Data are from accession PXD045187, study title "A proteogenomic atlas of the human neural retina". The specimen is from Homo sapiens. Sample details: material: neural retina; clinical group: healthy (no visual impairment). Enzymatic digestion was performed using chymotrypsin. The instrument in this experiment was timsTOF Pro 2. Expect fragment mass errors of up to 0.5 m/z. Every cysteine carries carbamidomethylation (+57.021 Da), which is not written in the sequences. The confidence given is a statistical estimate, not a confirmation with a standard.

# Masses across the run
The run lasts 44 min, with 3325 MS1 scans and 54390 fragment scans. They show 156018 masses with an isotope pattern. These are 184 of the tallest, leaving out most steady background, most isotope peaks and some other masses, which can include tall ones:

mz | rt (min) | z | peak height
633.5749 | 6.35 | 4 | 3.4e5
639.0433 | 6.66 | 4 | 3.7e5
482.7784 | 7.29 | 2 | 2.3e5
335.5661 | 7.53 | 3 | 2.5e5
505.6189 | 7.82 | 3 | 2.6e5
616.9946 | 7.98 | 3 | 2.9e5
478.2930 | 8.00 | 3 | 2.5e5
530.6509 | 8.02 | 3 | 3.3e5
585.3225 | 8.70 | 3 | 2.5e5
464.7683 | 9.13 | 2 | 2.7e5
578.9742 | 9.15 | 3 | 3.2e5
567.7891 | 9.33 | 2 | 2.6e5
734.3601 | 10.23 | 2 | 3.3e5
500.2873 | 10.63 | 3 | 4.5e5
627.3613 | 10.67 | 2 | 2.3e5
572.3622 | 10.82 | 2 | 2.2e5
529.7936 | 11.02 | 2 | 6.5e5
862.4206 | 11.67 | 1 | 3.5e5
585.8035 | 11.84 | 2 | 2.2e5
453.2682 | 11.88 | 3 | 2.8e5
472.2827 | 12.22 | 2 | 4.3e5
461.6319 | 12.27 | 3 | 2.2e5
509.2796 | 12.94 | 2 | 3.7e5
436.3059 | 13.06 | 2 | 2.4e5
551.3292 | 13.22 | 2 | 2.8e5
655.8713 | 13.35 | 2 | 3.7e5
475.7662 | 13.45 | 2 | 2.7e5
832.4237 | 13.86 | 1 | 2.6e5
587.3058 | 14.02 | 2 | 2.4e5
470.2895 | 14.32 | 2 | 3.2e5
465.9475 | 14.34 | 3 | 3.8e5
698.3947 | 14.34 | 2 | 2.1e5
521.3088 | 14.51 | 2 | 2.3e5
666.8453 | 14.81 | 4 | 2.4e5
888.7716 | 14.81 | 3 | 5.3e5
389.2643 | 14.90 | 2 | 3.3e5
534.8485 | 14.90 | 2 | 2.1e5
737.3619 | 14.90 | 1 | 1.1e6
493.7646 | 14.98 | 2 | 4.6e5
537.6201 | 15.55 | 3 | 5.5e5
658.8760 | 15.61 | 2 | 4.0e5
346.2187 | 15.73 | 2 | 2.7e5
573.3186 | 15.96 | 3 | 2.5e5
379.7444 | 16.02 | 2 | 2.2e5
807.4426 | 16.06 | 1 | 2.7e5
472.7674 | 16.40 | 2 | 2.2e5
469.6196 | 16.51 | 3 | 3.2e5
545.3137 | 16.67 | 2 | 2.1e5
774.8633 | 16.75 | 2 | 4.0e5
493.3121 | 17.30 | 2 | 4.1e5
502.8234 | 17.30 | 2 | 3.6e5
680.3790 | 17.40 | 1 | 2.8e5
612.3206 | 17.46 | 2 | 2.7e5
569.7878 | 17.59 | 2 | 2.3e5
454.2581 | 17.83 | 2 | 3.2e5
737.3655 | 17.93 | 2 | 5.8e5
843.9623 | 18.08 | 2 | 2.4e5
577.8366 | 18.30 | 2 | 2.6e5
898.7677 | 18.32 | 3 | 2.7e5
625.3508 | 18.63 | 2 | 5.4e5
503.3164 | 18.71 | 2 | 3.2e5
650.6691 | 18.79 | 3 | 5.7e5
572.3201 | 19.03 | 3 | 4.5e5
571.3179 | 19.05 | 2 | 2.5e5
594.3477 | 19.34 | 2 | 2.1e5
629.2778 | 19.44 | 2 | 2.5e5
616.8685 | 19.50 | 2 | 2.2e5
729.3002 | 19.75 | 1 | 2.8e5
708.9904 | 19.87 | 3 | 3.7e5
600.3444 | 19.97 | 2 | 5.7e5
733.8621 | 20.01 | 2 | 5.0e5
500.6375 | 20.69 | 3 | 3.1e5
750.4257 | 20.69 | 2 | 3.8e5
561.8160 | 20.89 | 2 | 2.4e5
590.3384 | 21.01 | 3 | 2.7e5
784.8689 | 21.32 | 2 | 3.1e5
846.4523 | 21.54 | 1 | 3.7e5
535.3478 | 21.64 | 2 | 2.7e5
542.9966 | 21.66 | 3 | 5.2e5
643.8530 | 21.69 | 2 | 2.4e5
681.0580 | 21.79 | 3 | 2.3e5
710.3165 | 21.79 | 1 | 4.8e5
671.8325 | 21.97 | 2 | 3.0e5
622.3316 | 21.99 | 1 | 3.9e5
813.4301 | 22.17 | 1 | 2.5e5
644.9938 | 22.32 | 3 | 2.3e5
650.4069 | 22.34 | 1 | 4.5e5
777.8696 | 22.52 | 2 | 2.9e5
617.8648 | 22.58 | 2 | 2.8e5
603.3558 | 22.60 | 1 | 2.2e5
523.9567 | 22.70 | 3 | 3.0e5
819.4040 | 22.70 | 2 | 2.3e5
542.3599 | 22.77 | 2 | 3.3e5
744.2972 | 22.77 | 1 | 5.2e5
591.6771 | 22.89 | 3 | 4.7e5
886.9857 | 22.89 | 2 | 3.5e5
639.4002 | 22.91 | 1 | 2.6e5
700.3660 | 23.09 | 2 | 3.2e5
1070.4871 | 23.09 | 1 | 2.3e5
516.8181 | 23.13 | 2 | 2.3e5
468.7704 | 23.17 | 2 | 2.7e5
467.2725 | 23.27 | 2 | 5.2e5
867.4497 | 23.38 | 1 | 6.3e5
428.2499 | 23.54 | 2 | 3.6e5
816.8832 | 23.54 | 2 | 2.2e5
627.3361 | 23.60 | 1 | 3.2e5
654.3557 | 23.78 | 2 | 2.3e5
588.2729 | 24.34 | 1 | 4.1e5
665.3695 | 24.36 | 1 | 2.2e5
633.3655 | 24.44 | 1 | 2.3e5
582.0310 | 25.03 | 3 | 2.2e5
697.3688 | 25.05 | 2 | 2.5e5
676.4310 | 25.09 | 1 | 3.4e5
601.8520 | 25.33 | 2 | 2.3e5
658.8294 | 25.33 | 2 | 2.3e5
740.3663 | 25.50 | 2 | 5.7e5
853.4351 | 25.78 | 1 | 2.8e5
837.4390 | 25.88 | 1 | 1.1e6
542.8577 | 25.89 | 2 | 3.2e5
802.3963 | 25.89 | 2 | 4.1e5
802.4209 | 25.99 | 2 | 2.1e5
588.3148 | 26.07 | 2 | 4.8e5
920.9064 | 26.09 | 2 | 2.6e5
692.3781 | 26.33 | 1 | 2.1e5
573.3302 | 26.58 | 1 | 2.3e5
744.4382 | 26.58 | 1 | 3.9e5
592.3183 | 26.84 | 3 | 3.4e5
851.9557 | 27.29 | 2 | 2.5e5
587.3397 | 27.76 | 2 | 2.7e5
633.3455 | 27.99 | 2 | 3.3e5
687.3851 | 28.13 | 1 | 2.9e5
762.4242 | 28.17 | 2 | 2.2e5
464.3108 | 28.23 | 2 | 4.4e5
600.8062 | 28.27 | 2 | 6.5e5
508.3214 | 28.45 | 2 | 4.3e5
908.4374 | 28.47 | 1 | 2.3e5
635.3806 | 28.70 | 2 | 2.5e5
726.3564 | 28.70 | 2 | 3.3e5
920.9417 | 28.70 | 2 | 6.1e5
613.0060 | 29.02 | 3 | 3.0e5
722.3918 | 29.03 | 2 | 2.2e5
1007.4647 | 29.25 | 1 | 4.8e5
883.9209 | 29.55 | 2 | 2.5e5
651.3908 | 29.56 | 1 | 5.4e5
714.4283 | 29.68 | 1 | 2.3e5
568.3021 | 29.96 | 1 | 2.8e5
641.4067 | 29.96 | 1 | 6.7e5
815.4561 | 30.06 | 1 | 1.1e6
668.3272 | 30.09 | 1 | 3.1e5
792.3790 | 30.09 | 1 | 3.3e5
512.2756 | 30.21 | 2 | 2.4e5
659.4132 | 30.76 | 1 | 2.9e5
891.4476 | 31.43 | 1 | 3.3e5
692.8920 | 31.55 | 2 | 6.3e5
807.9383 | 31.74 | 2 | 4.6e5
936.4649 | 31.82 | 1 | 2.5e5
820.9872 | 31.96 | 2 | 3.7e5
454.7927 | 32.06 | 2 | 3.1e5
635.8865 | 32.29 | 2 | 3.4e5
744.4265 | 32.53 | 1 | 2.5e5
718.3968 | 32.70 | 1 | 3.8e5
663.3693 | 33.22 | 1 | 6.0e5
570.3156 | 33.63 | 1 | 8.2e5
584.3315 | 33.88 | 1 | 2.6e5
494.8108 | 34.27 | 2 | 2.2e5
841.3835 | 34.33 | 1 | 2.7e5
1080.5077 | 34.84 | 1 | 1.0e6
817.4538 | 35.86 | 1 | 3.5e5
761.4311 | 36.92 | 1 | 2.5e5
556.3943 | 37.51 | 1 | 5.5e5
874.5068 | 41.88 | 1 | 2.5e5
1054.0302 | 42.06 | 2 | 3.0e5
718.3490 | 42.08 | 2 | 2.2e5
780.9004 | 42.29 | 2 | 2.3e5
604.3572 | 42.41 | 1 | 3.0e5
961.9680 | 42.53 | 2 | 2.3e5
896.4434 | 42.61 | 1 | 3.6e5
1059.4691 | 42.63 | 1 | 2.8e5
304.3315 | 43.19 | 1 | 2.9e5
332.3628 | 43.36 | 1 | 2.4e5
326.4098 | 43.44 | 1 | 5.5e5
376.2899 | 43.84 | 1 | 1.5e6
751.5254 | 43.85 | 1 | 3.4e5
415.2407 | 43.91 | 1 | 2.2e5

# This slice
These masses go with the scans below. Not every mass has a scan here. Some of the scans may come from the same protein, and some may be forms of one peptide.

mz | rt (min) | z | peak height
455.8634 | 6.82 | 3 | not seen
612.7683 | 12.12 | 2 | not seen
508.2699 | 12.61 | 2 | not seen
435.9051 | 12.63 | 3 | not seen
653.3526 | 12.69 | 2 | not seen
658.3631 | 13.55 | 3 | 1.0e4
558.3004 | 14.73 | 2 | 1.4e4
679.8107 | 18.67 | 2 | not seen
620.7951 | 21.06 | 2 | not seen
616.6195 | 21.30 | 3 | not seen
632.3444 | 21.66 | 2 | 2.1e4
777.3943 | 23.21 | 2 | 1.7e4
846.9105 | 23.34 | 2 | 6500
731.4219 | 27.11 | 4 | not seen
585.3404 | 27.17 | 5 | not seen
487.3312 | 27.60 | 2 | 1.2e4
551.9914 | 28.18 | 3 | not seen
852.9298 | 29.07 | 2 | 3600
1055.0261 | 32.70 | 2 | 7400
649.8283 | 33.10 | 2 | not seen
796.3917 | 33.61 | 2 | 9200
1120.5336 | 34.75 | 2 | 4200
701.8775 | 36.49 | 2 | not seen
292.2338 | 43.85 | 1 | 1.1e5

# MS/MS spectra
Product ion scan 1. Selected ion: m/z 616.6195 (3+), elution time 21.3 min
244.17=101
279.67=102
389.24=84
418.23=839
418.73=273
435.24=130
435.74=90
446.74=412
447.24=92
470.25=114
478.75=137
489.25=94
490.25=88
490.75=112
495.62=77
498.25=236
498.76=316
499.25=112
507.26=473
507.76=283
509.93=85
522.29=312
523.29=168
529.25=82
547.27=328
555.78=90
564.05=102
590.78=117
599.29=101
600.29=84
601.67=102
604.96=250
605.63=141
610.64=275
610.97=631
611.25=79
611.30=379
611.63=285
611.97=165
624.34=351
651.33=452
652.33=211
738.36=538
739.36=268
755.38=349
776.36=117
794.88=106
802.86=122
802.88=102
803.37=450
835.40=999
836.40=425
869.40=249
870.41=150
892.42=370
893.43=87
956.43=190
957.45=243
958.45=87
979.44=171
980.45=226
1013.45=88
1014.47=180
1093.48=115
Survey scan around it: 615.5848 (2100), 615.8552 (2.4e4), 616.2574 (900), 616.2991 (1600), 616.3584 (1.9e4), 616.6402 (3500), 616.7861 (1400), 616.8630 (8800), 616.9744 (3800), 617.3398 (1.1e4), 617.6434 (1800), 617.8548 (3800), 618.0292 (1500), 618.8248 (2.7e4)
Sequence: SRPPWMNSGPSESRPY (99%)
Assignments: {"y3 +RPY": 435.24, "y4 +S": 522.29, "y5 +E": 651.33, "y6 +S": 738.36, "y7 +P": 835.40, "y8 +G": 892.42, "y8 2+": 446.74, "y9 +S": 979.44, "y10 +N": 1093.48, "y10 2+": 547.27, "y14 2+": 802.86, "b2 +SR": 244.17, "b5 +PPW": 624.34, "b6 +M": 755.38, "b7 +N": 869.40, "b8 +S": 956.43, "b8 2+": 478.75, "b9 +G": 1013.45, "b9 2+": 507.26, "b10 2+ +P": 555.78, "b11 2+ +S": 599.29, "b9-H2O 2+": 498.25, "b14-H2O 2+": 776.36, "y7 2+ or y3-NH3": 418.23, "parent-H2O 3+": 610.97, "y5 isotope": 652.33, "y6 isotope": 739.36, "y7 isotope": 836.40, "b7 isotope": 870.41, "y8 isotope": 893.43}

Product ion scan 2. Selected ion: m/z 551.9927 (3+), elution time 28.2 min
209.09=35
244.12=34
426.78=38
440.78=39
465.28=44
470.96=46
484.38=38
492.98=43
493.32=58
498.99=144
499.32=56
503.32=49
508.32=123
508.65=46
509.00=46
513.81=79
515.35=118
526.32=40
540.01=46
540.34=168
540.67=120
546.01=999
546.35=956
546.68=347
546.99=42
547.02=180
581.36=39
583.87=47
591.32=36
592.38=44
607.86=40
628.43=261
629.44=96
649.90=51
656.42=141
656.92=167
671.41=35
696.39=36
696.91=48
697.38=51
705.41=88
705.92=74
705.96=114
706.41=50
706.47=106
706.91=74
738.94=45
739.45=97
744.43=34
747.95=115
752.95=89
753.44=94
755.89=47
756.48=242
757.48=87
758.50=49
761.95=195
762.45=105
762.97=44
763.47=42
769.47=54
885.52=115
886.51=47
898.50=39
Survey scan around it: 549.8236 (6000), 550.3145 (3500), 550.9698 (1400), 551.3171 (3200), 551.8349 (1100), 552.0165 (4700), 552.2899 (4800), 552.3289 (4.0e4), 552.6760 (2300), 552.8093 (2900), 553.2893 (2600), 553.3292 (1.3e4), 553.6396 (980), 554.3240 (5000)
Sequence: ENVKKAVEQIRNIL (99%)
Assignments: {"y4": 515.35, "y5 +I": 628.43, "y6 +Q": 756.48, "y7 +E": 885.52, "y8 2+ +V": 492.98, "y10 2+ +KA": 592.38, "y11 2+ +K": 656.42, "b2 +EN": 244.12, "b7": 769.47, "b8 +E": 898.50, "b9 2+ +Q": 513.81, "b12 2+ +IRN": 705.41, "b13 2+ +I": 761.95, "y6-NH3": 739.45, "b5-H2O": 581.36, "b13-H2O 2+": 752.95, "parent-H2O 3+": 546.01, "y5 isotope": 629.44, "y6 isotope": 757.48, "y7 isotope": 886.51}

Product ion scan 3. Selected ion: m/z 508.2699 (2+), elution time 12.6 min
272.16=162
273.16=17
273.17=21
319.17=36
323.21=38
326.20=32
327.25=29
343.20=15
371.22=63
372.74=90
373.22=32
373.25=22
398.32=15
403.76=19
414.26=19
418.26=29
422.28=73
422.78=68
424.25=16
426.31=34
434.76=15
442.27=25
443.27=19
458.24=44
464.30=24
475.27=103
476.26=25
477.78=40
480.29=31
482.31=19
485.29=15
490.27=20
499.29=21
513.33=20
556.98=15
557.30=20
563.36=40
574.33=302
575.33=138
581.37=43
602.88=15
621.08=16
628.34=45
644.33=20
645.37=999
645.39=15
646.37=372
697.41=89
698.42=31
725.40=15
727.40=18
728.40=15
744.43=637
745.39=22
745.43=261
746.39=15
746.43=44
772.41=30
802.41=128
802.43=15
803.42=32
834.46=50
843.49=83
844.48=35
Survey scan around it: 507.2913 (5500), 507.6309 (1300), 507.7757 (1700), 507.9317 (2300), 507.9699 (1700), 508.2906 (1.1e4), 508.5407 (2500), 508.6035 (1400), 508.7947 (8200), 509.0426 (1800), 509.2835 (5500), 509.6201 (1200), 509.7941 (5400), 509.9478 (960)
Sequence: GDVVAVRHY (99%)
Assignments: {"y2 +HY": 319.17, "y3 +R": 475.27, "y4 +V": 574.33, "y5 +A": 645.37, "y5 2+": 323.21, "y6 +V": 744.43, "y6 2+": 372.74, "y7 +V": 843.49, "y7 2+": 422.28, "b3 +GDV": 272.16, "b4 +V": 371.22, "b5 +A": 442.27, "b7 +VR": 697.41, "b8 +H": 834.46, "y3-NH3": 458.24, "y4-NH3": 557.30, "y5-NH3": 628.34, "parent-H2O 2+": 499.29, "y3 isotope": 476.26, "y4 isotope": 575.33, "b7 isotope": 698.42, "y6 isotope": 745.39, "y7 isotope": 844.48}

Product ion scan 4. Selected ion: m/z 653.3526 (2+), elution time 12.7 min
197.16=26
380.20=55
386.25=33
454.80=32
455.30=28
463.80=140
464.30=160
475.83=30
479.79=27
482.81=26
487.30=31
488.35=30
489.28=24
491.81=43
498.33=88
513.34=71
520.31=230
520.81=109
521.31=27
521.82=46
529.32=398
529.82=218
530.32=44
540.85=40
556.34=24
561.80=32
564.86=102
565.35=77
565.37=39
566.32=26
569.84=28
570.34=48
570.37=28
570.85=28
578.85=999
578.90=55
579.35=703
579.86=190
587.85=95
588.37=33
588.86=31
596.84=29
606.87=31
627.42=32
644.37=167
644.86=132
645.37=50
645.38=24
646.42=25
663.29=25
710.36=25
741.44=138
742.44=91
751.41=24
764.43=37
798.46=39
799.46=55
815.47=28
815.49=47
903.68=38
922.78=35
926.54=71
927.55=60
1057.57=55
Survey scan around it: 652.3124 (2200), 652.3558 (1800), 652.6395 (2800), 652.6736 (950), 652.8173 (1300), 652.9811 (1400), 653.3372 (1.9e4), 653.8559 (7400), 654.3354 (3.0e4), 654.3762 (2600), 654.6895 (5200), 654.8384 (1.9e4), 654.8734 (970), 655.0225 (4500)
Sequence: VREIKDGKMVM (99%)
Assignments: {"y3 +MVM": 380.20, "y5 +GK": 565.35, "b4": 498.33, "b6 +KD": 741.44, "b7 +G": 798.46, "b8 +K": 926.54, "b8 2+": 463.80, "b9 +M": 1057.57, "b9 2+": 529.32, "b10 2+ +V": 578.85, "y6-NH3": 663.29, "b9-H2O 2+": 520.31, "parent-H2O 2+": 644.37}

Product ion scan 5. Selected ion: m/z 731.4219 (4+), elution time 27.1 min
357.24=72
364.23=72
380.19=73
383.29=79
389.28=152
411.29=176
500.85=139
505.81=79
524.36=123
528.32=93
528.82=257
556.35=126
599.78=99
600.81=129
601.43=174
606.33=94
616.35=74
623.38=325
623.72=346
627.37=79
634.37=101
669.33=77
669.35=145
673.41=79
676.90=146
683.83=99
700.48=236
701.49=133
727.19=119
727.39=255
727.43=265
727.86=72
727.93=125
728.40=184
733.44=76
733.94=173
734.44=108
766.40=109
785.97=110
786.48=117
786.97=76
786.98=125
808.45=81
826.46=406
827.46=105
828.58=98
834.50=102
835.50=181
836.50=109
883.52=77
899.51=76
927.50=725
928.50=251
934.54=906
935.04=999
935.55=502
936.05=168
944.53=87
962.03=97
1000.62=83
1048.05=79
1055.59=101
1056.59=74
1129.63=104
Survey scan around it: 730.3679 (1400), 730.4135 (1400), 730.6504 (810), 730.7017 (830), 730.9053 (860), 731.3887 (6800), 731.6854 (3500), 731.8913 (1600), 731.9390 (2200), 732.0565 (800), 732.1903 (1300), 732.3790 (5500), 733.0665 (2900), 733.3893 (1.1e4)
Sequence: ATRQVGNVTKPTVIISQEGDKVVIRTL (99%)
Assignments: {"y3 +RTL": 389.28, "y5 +VI": 601.43, "y6 +V": 700.48, "y7 +K": 828.58, "y9 +GD": 1000.62, "y9 2+": 500.85, "y10 +E": 1129.63, "y14 2+": 785.97, "y15 2+ +V": 835.50, "y17 2+ +PT": 935.04, "y17 3+": 623.72, "b5": 556.35, "b7 +GN": 727.43, "b7 2+": 364.23, "b8 +V": 826.46, "b9 +T": 927.50, "b10 +K": 1055.59, "b12 2+ +PT": 627.37, "b13 2+ +V": 676.90, "b14 2+ +I": 733.44, "b18 2+": 962.03, "b20 2+ +GD": 1048.05, "b8-H2O": 808.45, "a9": 899.51, "b10 2+ or a5": 528.32, "y6 isotope": 701.49, "b8 isotope": 827.46, "b9 isotope": 928.50, "b10 isotope": 1056.59}

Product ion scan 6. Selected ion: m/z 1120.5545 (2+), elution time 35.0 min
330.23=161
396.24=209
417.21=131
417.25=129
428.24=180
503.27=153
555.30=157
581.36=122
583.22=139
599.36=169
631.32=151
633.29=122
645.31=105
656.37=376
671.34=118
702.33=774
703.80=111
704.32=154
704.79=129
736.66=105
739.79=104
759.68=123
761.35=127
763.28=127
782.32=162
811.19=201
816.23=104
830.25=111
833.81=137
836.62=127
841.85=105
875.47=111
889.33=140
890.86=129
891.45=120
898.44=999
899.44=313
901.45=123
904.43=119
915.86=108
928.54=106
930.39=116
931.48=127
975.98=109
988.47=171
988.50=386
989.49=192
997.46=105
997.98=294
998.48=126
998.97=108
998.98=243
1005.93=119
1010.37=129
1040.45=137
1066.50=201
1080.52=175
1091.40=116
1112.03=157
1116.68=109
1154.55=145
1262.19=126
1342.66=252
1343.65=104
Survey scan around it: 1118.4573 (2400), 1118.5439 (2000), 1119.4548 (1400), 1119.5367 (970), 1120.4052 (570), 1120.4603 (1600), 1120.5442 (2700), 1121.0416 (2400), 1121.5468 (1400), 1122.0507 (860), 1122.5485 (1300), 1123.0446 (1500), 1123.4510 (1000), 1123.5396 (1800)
Sequence: MAELGEAPVPASVGSTSGPATTPL (90%)
Assignments: {"y3 +TPL": 330.23, "y6 +PAT": 599.36, "y7 +G": 656.37, "y10 +STS": 931.48, "y11 +G": 988.50, "y15": 1342.66, "b6": 631.32, "b7 +A": 702.33, "b9 +PV": 898.44, "b11 +PA": 1066.50, "y6-H2O": 581.36, "a4": 417.21, "b9 isotope": 899.44, "y11 isotope": 989.49, "y15 isotope": 1343.65}

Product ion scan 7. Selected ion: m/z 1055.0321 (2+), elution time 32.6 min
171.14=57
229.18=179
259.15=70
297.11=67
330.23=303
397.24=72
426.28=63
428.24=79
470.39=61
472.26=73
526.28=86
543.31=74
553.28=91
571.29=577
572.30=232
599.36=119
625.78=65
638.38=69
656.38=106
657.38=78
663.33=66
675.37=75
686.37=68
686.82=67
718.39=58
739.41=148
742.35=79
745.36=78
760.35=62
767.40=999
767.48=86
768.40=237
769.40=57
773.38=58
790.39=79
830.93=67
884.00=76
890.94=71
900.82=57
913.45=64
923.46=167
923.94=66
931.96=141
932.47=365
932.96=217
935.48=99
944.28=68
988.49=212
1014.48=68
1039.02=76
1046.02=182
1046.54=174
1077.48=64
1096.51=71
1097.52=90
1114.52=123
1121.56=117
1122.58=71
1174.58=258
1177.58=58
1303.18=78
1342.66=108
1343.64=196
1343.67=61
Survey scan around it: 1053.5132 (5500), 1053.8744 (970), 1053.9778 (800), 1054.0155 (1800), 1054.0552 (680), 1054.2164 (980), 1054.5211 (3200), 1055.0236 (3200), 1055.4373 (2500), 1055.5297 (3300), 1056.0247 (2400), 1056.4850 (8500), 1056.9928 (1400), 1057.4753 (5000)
Compared with scan 6, this peptide measures about 131.04 Da lighter. Shared peaks include scan 6's y3, y6, y7, y11 and y15. Moved by the same mass: that scan's b7 to 571.29 (b6 here), b9 to 767.40 (b8 here), b11 to 935.48 (b10 here).
Sequence: AELGEAPVPASVGSTSGPATTPL (90%)
Assignments: {"y2 +PL": 229.18, "y3 +T": 330.23, "y6 +PAT": 599.36, "y7 +G": 656.38, "y11": 988.49, "y13 +SV": 1174.58, "y15 +PA": 1342.66, "b6": 571.29, "b8 +PV": 767.40, "b10 +PA": 935.48, "b12 +SV": 1121.56, "y7-H2O": 638.38, "y10-H2O": 913.45, "b6-H2O": 553.28, "a5": 472.26, "a6": 543.31, "a8": 739.41, "parent-H2O 2+": 1046.02, "b6 isotope": 572.30, "b12 isotope": 1122.58}

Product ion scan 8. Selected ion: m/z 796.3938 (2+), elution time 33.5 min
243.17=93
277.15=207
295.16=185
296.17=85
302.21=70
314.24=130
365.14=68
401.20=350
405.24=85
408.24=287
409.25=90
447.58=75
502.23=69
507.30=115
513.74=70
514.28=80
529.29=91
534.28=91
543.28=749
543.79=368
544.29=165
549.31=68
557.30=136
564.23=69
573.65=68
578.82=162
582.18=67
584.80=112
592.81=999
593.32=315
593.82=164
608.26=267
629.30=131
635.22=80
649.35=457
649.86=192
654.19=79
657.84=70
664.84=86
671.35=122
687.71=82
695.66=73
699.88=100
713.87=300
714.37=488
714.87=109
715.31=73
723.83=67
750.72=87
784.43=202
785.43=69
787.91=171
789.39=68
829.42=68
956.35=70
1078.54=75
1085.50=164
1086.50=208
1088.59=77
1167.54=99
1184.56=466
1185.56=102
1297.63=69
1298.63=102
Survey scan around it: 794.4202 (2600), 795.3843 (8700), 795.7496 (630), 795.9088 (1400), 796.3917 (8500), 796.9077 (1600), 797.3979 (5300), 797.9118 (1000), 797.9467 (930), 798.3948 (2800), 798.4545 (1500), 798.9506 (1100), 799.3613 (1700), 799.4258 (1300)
Sequence: AEEALDKAQEVLEF (99%)
Assignments: {"y2 +EF": 295.16, "y3 +L": 408.24, "y4 +V": 507.30, "y9": 1078.54, "b4": 401.20, "b5 +L": 514.28, "b6 +D": 629.30, "b9 +KAQ": 956.35, "b10 +E": 1085.50, "b10 2+": 543.28, "b11 +V": 1184.56, "b11 2+": 592.81, "b12 +L": 1297.63, "b12 2+": 649.35, "b13 2+ +E": 713.87, "y2-H2O": 277.15, "b11-NH3": 1167.54, "a3": 302.21, "y3 isotope": 409.25, "b11 isotope": 1185.56}

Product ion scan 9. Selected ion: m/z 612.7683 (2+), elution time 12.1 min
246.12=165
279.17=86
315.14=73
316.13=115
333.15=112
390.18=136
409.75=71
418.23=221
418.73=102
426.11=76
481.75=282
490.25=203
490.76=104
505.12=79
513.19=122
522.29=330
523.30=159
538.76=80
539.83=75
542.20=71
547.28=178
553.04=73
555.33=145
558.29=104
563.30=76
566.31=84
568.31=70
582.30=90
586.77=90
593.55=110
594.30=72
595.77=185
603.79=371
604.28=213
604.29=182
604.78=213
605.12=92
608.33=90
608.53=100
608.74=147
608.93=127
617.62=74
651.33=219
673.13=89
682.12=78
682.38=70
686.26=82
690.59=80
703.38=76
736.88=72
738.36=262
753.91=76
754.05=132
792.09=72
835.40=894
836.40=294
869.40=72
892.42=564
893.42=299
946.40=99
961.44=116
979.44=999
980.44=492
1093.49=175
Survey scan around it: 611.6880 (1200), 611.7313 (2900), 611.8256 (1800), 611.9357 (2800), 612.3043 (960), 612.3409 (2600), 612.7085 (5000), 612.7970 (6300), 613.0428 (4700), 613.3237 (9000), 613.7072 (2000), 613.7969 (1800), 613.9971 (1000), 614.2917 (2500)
Relative to scan 1, this peptide measures about 623.31 Da lighter. The peaks in common include that scan's y4, y5, y6, y7, y8, y9, y10 and y10 2+. Moved by the same mass: scan 1's b7 to 246.12 (b2 here), b8 to 333.15 (b3 here), b9 to 390.18 (b4 here).
Sequence: MNSGPSESRPY (99%)
Assignments: {"y2 +PY": 279.17, "y4 +SR": 522.29, "y5 +E": 651.33, "y6 +S": 738.36, "y7 +P": 835.40, "y8 +G": 892.42, "y9 +S": 979.44, "y9 2+": 490.25, "y10 +N": 1093.49, "y10 2+": 547.28, "b2 +MN": 246.12, "b3 +S": 333.15, "b4 +G": 390.18, "b7 +PSE": 703.38, "b9 +SR": 946.40, "y9-H2O": 961.44, "b3-H2O": 315.14, "b3-NH3": 316.13, "b7-NH3": 686.26, "y3-NH3 or y7 2+": 418.23, "parent-H2O 2+": 603.79, "y7 isotope": 836.40, "y8 isotope": 893.42, "y9 isotope": 980.44}

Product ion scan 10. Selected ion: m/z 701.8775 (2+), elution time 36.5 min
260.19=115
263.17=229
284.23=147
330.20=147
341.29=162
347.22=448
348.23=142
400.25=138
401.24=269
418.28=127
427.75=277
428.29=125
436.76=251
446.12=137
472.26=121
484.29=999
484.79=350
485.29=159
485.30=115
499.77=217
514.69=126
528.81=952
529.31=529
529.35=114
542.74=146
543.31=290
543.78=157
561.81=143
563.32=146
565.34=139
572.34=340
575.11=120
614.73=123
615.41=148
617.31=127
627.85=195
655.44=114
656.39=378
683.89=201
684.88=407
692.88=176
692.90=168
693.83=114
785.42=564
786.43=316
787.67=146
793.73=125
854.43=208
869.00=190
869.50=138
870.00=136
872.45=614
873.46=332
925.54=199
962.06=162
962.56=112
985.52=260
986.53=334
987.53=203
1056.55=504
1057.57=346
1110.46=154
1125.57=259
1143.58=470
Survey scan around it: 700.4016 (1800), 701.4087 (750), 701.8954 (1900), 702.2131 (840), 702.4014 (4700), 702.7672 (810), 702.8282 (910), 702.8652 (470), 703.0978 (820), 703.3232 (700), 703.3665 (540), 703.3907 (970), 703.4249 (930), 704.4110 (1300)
Sequence: RTAVDLESLASQL (99%)
Assignments: {"y2 +QL": 260.19, "y3 +S": 347.22, "y4 +A": 418.28, "b4": 428.29, "b5 +D": 543.31, "b6 +L": 656.39, "b7 +E": 785.42, "b8 +S": 872.45, "b9 +L": 985.52, "b10 +A": 1056.55, "b10 2+": 528.81, "b11 +S": 1143.58, "b11 2+": 572.34, "y3-NH3": 330.20, "y4-NH3": 401.24, "b8-H2O": 854.43, "b11-H2O": 1125.57, "a4 or y4-H2O": 400.25, "parent-H2O 2+": 692.88, "b7 isotope": 786.43, "b8 isotope": 873.46, "b10 isotope": 1057.57}

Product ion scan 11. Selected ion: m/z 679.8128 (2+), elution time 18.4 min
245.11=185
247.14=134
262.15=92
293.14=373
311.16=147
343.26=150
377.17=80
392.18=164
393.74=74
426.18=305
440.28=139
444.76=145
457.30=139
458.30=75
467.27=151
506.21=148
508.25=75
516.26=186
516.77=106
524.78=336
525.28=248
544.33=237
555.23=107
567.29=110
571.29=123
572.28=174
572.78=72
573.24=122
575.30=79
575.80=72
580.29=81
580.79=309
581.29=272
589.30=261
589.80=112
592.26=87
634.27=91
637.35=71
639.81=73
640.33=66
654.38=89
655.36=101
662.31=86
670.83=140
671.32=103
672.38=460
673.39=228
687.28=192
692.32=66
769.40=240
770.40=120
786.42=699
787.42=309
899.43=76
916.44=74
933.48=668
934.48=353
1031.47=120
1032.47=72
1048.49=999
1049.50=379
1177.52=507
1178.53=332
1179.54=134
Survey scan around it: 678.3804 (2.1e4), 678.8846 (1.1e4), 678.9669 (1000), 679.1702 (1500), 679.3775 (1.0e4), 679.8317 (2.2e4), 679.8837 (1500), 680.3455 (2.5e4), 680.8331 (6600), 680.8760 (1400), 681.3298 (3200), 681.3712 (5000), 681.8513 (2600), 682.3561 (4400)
Sequence: KLTNSQNFDEY (99%)
Assignments: {"y2 +EY": 311.16, "y3 +D": 426.18, "y4 +F": 573.24, "y5 +N": 687.28, "b3 +KLT": 343.26, "b4 +N": 457.30, "b5 +S": 544.33, "b6 +Q": 672.38, "b7 +N": 786.42, "b7 2+": 393.74, "b8 +F": 933.48, "b8 2+": 467.27, "b9 +D": 1048.49, "b9 2+": 524.78, "b10 +E": 1177.52, "b10 2+": 589.30, "y2-H2O": 293.14, "y4-H2O": 555.23, "b4-NH3": 440.28, "b6-H2O": 654.38, "b6-NH3": 655.36, "b7-NH3": 769.40, "b8-NH3": 916.44, "b9-NH3": 1031.47, "parent-H2O 2+": 670.83, "b6 isotope": 673.39, "b7-NH3 isotope": 770.40, "b7 isotope": 787.42, "b8 isotope": 934.48, "b9-NH3 isotope": 1032.47, "b9 isotope": 1049.50, "b10 isotope": 1178.53}

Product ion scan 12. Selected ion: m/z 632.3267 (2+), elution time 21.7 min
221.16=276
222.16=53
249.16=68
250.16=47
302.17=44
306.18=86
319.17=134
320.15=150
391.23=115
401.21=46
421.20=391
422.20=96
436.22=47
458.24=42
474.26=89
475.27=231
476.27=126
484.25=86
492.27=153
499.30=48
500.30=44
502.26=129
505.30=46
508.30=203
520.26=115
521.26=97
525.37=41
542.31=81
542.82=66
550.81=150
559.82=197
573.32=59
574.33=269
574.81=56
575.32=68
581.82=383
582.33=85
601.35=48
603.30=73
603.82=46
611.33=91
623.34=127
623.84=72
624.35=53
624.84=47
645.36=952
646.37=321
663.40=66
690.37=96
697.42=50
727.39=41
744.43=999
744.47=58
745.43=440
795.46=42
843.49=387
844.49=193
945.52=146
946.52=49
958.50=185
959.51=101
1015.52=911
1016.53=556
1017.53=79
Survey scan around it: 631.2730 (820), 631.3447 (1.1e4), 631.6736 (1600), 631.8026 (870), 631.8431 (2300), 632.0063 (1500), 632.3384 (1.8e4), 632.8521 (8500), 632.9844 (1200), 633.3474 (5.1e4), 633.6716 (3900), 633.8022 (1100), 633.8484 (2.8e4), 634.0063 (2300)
Against scan 3, this peptide measures about 248.11 Da heavier. Shared peaks include scan 3's y2, y3, y4, y5, y6 and y7. Moved by the same mass: scan 3's b3 to 520.26 (b5 here), b5 to 690.37 (b7 here), b7 to 945.52 (b9 here).
Sequence: TFGDVVAVRHY (99%)
Assignments: {"y2 +HY": 319.17, "y3 +R": 475.27, "y4 +V": 574.33, "y5 +A": 645.36, "y6 +V": 744.43, "y7 +V": 843.49, "y8 +D": 958.50, "y9 +G": 1015.52, "y9 2+": 508.30, "y10 2+ +F": 581.82, "b2 +TF": 249.16, "b3 +G": 306.18, "b4 +D": 421.20, "b5 +V": 520.26, "b7 +VA": 690.37, "b9 +VR": 945.52, "y2-NH3": 302.17, "y3-NH3": 458.24, "y6-NH3": 727.39, "b5-H2O": 502.26, "b6-H2O": 601.35, "a2": 221.16, "a5": 492.27, "parent-H2O 2+": 623.34, "b4 isotope": 422.20, "y5 isotope": 646.37, "y7 isotope": 844.49, "b9 isotope": 946.52, "y8 isotope": 959.51, "y9 isotope": 1016.53}

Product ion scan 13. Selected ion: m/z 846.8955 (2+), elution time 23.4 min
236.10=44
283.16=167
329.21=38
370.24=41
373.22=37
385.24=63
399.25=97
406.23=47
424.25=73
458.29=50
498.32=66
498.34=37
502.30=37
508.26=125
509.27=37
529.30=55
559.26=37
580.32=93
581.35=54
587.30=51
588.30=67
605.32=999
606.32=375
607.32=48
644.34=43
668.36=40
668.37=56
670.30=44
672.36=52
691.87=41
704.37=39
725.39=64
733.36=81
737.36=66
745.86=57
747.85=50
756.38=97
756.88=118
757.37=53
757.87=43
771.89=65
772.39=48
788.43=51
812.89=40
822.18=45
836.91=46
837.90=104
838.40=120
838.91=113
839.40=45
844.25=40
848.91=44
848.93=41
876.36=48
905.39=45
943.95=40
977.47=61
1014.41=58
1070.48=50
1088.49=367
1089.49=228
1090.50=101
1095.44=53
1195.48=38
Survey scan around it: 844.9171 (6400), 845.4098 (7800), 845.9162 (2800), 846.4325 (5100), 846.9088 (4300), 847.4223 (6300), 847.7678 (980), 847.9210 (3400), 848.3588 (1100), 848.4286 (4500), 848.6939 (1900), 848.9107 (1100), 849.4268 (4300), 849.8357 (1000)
Sequence: VIGEVTSGGCQPPQTY (90%)
Assignments: {"y2 +TY": 283.16, "y4 +PQ": 508.26, "y5 +P": 605.32, "y6 +Q": 733.36, "y11": 1195.48, "b4": 399.25, "b5 +V": 498.32, "b11": 1088.49, "y5-H2O": 587.30, "y5-NH3": 588.30, "y7-NH3": 876.36, "b7-H2O": 668.37, "b8-H2O": 725.39, "b11-H2O": 1070.48, "parent-H2O 2+": 837.90, "y4 isotope": 509.27, "y5 isotope": 606.32, "b11 isotope": 1089.49}

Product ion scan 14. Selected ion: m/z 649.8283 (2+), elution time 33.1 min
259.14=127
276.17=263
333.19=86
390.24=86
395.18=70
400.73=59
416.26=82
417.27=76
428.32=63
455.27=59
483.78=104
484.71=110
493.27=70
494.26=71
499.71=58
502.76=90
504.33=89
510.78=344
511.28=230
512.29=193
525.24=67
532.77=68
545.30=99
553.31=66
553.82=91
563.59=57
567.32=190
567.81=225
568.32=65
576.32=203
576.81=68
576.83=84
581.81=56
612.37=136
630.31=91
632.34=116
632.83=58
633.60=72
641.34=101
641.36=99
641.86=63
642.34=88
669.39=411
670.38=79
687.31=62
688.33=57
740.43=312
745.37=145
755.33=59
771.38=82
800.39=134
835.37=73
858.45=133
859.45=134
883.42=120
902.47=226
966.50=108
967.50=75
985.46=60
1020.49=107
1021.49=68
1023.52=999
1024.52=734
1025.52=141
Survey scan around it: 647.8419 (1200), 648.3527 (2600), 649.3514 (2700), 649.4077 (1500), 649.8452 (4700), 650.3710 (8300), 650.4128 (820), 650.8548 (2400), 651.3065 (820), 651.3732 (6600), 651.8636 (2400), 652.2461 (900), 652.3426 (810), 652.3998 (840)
Sequence: FQGPEAGPVHLF (99%)
Assignments: {"y3 +HLF": 416.26, "y5 +PV": 612.37, "y6 +G": 669.39, "y7 +A": 740.43, "y9 +PE": 966.50, "y9 2+": 483.78, "y10 +G": 1023.52, "y11 2+ +Q": 576.32, "b2 +FQ": 276.17, "b3 +G": 333.19, "b6 +PEA": 630.31, "b7 +G": 687.31, "b9 +PV": 883.42, "b10 +H": 1020.49, "b10 2+": 510.78, "b2-NH3": 259.14, "b11 2+ or y11-H2O 2+": 567.32, "y9 isotope": 967.50, "b10 isotope": 1021.49, "y10 isotope": 1024.52}

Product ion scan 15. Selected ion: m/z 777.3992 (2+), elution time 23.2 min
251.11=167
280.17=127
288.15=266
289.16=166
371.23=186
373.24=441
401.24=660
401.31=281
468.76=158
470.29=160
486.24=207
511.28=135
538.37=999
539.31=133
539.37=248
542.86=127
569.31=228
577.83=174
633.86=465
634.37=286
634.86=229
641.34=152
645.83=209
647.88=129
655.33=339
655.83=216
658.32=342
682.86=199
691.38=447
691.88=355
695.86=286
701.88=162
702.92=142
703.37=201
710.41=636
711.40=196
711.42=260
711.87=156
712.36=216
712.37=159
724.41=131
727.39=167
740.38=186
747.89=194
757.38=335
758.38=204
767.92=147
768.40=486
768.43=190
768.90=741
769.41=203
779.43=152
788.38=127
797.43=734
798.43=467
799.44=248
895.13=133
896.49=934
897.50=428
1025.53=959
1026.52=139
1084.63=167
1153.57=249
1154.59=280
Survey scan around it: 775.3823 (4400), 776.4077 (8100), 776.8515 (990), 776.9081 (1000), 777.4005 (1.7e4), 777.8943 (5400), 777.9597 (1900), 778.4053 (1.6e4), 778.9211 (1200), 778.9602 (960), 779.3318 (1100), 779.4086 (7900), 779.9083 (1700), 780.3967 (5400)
Sequence: TADLQEVSGDHRLL (99%)
Assignments: {"y4": 538.37, "y6 +GD": 710.41, "y7 +S": 797.43, "y8 +V": 896.49, "y9 +E": 1025.53, "y11 2+ +LQ": 633.86, "y12 2+ +D": 691.38, "b3 +TAD": 288.15, "b6 +LQE": 658.32, "b7 +V": 757.38, "b12 2+": 655.33, "y7-H2O": 779.43, "b5-H2O": 511.28, "b6-NH3": 641.34, "b7-NH3": 740.38, "a4": 373.24, "b4 or y3": 401.24, "y10 or b11": 1153.57, "parent-H2O 2+": 768.40, "y4 isotope": 539.31, "y6 isotope": 711.40, "b7 isotope": 758.38, "y7 isotope": 798.43, "y8 isotope": 897.50, "y9 isotope": 1026.52}

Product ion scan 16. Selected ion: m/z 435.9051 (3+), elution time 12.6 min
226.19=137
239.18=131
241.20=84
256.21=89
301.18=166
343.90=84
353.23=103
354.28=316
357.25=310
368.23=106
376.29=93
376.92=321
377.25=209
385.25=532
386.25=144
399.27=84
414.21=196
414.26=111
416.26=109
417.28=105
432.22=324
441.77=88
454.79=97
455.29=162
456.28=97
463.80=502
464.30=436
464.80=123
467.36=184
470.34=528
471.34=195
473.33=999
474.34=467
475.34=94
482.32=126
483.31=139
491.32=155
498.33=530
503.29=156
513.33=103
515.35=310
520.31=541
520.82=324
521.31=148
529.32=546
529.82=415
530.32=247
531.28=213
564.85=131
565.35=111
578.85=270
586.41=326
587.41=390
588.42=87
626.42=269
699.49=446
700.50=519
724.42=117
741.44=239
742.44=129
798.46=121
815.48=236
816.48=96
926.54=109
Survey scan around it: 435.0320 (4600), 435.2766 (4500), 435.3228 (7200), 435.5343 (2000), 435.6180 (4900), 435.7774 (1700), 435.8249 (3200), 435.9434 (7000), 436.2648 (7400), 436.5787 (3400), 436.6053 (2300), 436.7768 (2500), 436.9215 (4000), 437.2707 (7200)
The same neutral mass as scan 4, in a different charge state and at about the same time. Shared peaks include that scan's b4, b6, b7, b8, b8 2+, b9 2+, b10 2+ and y5.
Sequence: VREIKDGKMVM (99%)
Assignments: {"y5": 565.35, "b2 +VR": 256.21, "b3 +E": 385.25, "b4 +I": 498.33, "b5 +K": 626.42, "b6 +D": 741.44, "b7 +G": 798.46, "b8 +K": 926.54, "b8 2+": 463.80, "b9 2+ +M": 529.32, "b10 2+ +V": 578.85, "b2-NH3": 239.18, "b3-NH3": 368.23, "a3": 357.25, "b3 isotope": 386.25, "b6 isotope": 742.44}

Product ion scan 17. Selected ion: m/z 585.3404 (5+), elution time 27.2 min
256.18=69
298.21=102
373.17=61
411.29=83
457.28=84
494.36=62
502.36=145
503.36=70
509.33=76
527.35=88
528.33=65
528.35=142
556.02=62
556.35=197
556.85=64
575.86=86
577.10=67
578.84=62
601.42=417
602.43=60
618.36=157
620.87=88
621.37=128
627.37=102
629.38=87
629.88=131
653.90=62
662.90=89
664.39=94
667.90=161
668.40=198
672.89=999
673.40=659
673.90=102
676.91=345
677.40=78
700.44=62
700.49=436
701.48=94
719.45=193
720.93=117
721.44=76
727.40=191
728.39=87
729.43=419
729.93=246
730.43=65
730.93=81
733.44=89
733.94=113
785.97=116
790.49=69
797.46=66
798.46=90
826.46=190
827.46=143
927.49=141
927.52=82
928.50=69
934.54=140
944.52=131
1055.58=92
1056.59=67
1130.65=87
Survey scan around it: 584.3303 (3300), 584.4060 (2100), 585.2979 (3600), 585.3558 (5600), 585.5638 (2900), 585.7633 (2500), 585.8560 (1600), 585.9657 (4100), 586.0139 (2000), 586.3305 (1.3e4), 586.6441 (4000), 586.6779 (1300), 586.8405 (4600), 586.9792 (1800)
Same neutral mass as scan 5, in a different charge state and at about the same time. Shared peaks include that scan's b9, b10, b12 2+, b13 2+, b14 2+, y5, y6 and y14 2+.
Sequence: ATRQVGNVTKPTVIISQEGDKVVIRTL (99%)
Assignments: {"y4": 502.36, "y5 +V": 601.42, "y6 +V": 700.49, "y11 2+": 629.38, "y12 2+ +S": 672.89, "y13 2+ +I": 729.43, "y14 2+ +I": 785.97, "y17 2+ +PTV": 934.54, "b4": 457.28, "b5 +V": 556.35, "b7 +GN": 727.40, "b8 +V": 826.46, "b9 +T": 927.49, "b10 +K": 1055.58, "b12 2+ +PT": 627.37, "b13 2+ +V": 676.91, "b14 2+ +I": 733.44, "b13-H2O 2+": 667.90, "a8": 798.46, "b10 2+ or a5": 528.35, "y5 isotope": 602.43, "y6 isotope": 701.48, "b7 isotope": 728.39, "b10 isotope": 1056.59}

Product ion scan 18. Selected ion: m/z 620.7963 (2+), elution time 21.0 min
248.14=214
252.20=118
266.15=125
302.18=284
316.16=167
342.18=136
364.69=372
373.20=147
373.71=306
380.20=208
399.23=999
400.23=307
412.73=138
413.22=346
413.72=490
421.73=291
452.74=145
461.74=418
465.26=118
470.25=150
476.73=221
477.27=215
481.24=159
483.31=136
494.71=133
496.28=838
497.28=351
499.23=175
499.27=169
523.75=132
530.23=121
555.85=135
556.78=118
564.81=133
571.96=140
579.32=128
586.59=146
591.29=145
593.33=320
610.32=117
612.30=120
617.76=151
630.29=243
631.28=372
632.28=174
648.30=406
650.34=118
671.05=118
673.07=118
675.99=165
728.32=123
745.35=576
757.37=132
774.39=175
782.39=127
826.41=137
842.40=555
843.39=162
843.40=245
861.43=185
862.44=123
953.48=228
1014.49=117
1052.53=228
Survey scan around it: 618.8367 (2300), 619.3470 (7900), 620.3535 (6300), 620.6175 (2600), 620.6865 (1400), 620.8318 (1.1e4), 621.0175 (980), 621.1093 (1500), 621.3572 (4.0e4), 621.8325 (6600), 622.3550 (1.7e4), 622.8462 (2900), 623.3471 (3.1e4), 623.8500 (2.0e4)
Sequence: QHNPNGPPPPW (99%)
Assignments: {"y2 +PW": 302.18, "y3 +P": 399.23, "y4 +P": 496.28, "y5 +P": 593.33, "y6 +G": 650.34, "y8 +PN": 861.43, "b2 +QH": 266.15, "b3 +N": 380.20, "b4 +P": 477.27, "b5 +N": 591.29, "b6 +G": 648.30, "b7 +P": 745.35, "b8 +P": 842.40, "b2-H2O": 248.14, "b6-H2O": 630.29, "b6-NH3": 631.28, "b7-NH3": 728.32, "y3 isotope": 400.23, "y4 isotope": 497.28, "b6-NH3 isotope": 632.28, "b8 isotope": 843.39, "y8 isotope": 862.44}

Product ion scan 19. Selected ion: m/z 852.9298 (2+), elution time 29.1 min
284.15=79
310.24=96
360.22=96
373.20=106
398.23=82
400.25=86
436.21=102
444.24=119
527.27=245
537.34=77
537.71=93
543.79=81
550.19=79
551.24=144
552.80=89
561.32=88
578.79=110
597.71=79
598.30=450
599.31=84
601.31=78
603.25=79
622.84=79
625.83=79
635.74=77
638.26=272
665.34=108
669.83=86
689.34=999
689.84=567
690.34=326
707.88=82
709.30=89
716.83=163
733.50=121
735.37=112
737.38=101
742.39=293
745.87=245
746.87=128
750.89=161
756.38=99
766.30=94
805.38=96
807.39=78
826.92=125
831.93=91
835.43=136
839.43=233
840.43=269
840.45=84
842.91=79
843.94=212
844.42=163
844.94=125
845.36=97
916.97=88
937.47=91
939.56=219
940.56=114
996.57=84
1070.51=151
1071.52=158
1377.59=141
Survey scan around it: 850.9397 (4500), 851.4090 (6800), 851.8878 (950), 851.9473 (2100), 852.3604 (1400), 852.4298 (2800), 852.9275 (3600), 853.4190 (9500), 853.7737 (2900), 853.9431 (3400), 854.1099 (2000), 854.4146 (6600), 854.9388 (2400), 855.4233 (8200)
Sequence: LTIPTARSVGASDGSSW (99%)
Assignments: {"y4": 436.21, "y5 +D": 551.24, "y6 +S": 638.26, "y7 +A": 709.30, "y8 +G": 766.30, "y14": 1377.59, "y14 2+": 689.34, "y15 2+ +I": 745.87, "b8": 840.43, "b9 +V": 939.56, "b10 +G": 996.57, "b16 2+": 750.89, "b3-H2O": 310.24, "b7-H2O": 735.37, "parent-H2O 2+": 843.94, "b9 isotope": 940.56}

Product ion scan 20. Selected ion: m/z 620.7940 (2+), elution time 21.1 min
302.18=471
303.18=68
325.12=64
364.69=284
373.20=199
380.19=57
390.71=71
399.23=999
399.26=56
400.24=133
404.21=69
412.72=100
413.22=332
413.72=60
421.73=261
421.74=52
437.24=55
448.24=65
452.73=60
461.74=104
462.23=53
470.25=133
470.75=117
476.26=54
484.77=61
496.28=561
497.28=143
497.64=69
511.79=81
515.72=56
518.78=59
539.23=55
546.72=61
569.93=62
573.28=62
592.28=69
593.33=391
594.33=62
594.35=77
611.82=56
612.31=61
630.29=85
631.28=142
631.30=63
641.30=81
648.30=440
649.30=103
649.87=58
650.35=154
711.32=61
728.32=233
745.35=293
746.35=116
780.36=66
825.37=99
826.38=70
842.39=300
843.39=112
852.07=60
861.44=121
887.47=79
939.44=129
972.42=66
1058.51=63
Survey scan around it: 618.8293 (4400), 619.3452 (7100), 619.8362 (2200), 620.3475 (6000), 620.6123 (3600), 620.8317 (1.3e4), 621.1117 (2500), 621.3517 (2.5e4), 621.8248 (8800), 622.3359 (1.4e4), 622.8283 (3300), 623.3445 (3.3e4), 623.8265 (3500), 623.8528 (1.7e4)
The same precursor as scan 18 and at about the same time. Recurring here: scan 18's b7, b8, y2, y3, y4, y5, y6 and y8.
Sequence: QHNPNGPPPPW (99%)
Assignments: {"y2 +PW": 302.18, "y3 +P": 399.23, "y4 +P": 496.28, "y5 +P": 593.33, "y6 +G": 650.35, "y8 +PN": 861.44, "b3 +QHN": 380.19, "b6 +PNG": 648.30, "b7 +P": 745.35, "b7 2+": 373.20, "b8 +P": 842.39, "b8 2+": 421.73, "b9 +P": 939.44, "b9 2+": 470.25, "b5-H2O": 573.28, "b6-H2O": 630.29, "b6-NH3": 631.28, "b7-NH3": 728.32, "b8-NH3": 825.37, "parent-H2O 2+": 611.82, "y4 isotope": 497.28, "y5 isotope": 594.33, "b6 isotope": 649.30, "b7 isotope": 746.35, "b8 isotope": 843.39}

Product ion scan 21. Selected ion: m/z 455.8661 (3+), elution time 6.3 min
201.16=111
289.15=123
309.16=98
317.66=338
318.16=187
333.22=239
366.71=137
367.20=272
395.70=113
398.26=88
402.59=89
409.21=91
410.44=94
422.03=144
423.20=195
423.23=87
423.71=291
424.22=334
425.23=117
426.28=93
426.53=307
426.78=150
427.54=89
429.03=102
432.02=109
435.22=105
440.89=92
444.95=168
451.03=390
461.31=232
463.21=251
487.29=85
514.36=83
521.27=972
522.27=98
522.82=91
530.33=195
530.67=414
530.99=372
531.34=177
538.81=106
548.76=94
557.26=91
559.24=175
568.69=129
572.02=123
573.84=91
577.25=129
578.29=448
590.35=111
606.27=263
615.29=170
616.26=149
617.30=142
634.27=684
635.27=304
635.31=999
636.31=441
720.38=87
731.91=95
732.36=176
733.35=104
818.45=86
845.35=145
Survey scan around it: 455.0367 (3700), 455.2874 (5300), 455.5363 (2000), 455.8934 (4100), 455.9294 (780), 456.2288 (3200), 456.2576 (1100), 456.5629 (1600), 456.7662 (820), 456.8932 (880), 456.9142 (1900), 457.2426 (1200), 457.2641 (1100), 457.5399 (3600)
Sequence: HGMHGGGPGGPGGGPH (99%)
Assignments: {"y4": 367.20, "y5 +G": 424.22, "y6 +P": 521.27, "y7 +G": 578.29, "y8 +G": 635.31, "y9 +P": 732.36, "b4": 463.21, "b6 +GG": 577.25, "b6 2+": 289.15, "b7 +G": 634.27, "b7 2+": 317.66, "b10 +PGG": 845.35, "b10 2+": 423.20, "b14 2+": 557.26, "b6-H2O": 559.24, "a4": 435.22, "y5 isotope": 425.23, "y6 isotope": 522.27, "y8 isotope": 636.31, "y9 isotope": 733.35}

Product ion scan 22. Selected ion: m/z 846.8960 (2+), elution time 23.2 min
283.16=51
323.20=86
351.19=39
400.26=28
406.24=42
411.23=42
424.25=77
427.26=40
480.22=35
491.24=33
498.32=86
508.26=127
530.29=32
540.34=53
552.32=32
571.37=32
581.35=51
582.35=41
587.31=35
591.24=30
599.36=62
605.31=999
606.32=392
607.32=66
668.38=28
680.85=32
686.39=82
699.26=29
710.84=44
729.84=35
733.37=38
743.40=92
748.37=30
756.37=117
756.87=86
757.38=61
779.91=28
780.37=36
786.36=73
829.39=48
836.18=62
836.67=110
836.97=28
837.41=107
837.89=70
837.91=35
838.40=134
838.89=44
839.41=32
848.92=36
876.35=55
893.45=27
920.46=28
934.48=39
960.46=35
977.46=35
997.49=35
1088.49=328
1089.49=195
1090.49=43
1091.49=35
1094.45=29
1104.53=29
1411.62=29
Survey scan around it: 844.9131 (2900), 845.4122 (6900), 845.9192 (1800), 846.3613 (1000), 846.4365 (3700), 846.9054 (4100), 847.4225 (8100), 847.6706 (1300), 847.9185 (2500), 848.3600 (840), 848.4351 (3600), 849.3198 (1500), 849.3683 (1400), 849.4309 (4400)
The same precursor as scan 13 and at about the same time. Shared peaks include scan 13's b5, b11, y2, y4, y5 and y6.
Sequence: VIGEVTSGGCQPPQTY (99%)
Assignments: {"y2 +TY": 283.16, "y3 +Q": 411.23, "y4 +P": 508.26, "y5 +P": 605.31, "y6 +Q": 733.37, "y7 +C": 893.45, "y10 +SGG": 1094.45, "b5": 498.32, "b6 +T": 599.36, "b7 +S": 686.39, "b8 +G": 743.40, "b10 +GC": 960.46, "b11 +Q": 1088.49, "y4-NH3": 491.24, "y5-H2O": 587.31, "y7-NH3": 876.35, "b5-H2O": 480.22, "b6-H2O": 581.35, "b7-H2O": 668.38, "a6": 571.37, "parent-H2O 2+": 837.41, "y5 isotope": 606.32, "b11 isotope": 1089.49}

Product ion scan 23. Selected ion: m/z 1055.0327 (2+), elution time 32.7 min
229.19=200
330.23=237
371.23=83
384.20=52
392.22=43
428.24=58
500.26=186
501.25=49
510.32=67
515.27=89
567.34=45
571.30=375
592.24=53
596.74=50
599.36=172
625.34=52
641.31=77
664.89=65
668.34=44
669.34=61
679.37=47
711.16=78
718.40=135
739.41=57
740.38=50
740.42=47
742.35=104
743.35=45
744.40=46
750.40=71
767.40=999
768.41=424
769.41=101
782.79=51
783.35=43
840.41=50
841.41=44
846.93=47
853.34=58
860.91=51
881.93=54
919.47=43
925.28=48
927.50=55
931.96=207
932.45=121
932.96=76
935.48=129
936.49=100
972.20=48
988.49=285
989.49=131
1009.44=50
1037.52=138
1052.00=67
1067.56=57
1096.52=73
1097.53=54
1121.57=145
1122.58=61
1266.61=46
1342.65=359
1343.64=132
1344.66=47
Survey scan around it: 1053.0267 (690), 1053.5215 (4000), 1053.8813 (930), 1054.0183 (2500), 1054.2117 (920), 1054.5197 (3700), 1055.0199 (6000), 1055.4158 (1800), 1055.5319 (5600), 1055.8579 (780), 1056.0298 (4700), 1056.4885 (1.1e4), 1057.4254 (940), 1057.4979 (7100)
The same precursor as scan 7 and at about the same time. Shared peaks include scan 7's b8, b10, b12, y2, y3, y6, y11 and y15.
Sequence: AELGEAPVPASVGSTSGPATTPL (99%)
Assignments: {"y2 +PL": 229.19, "y3 +T": 330.23, "y6 +PAT": 599.36, "y11": 988.49, "y15": 1342.65, "b4": 371.23, "b5 +E": 500.26, "b6 +A": 571.30, "b7 +P": 668.34, "b8 +V": 767.40, "b10 +PA": 935.48, "b12 +SV": 1121.57, "b8-NH3": 750.40, "a8": 739.41, "b5 isotope": 501.25, "b8 isotope": 768.41, "y11 isotope": 989.49, "b12 isotope": 1122.58, "y15 isotope": 1343.64}

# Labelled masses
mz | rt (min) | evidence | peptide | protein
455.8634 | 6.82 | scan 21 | HGMHGGGPGGPGGGPH | SF1
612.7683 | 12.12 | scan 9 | MNSGPSESRPY | SF1
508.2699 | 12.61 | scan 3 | GDVVAVRHY | FABP7
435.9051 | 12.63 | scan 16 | VREIKDGKMVM | FABP7
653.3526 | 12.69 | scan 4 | VREIKDGKMVM | FABP7
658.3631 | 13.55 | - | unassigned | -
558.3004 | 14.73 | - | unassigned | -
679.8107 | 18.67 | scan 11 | KLTNSQNFDEY | FABP7
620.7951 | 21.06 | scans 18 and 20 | QHNPNGPPPPW | SF1
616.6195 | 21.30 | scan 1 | SRPPWMNSGPSESRPY | SF1
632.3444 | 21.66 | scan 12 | TFGDVVAVRHY | FABP7
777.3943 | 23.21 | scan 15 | TADLQEVSGDHRLL | RBP3
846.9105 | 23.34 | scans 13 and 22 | VIGEVTSGGCQPPQTY | RBP3
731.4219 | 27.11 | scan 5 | ATRQVGNVTKPTVIISQEGDKVVIRTL | FABP7
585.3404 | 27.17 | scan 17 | ATRQVGNVTKPTVIISQEGDKVVIRTL | FABP7
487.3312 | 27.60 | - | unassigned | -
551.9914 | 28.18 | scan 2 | ENVKKAVEQIRNIL | SF1
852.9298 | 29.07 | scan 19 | LTIPTARSVGASDGSSW | RBP3
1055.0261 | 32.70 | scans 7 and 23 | AELGEAPVPASVGSTSGPATTPL | SF1
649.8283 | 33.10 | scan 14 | FQGPEAGPVHLF | RBP3
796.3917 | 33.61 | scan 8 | AEEALDKAQEVLEF | RBP3
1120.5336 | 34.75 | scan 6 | MAELGEAPVPASVGSTSGPATTPL | SF1
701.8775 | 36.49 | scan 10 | RTAVDLESLASQL | RBP3
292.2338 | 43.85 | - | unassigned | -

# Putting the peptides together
- Scans 1, 2, 6, 7, 9, 18, 20, 21 and 23: 7 peptides of Splicing factor 1 (SF1, Q15637). These scans cover residues 213-226, 317-340, 364-395 and 414-424 of its 639 residues.
- Scans 3, 4, 5, 11, 12, 16 and 17: 5 peptides of Fatty acid-binding protein, brain (FABP7, O15540). These scans cover residues 10-20, 29-55, 106-116 and 119-129 of its 132 residues.
- Scans 8, 10, 13, 14, 15, 19 and 22: 6 peptides of Retinol-binding protein 3 (RBP3, P10745). These scans cover residues 496-507, 619-632, 674-700, 1166-1181 and 1190-1206 of its 1247 residues.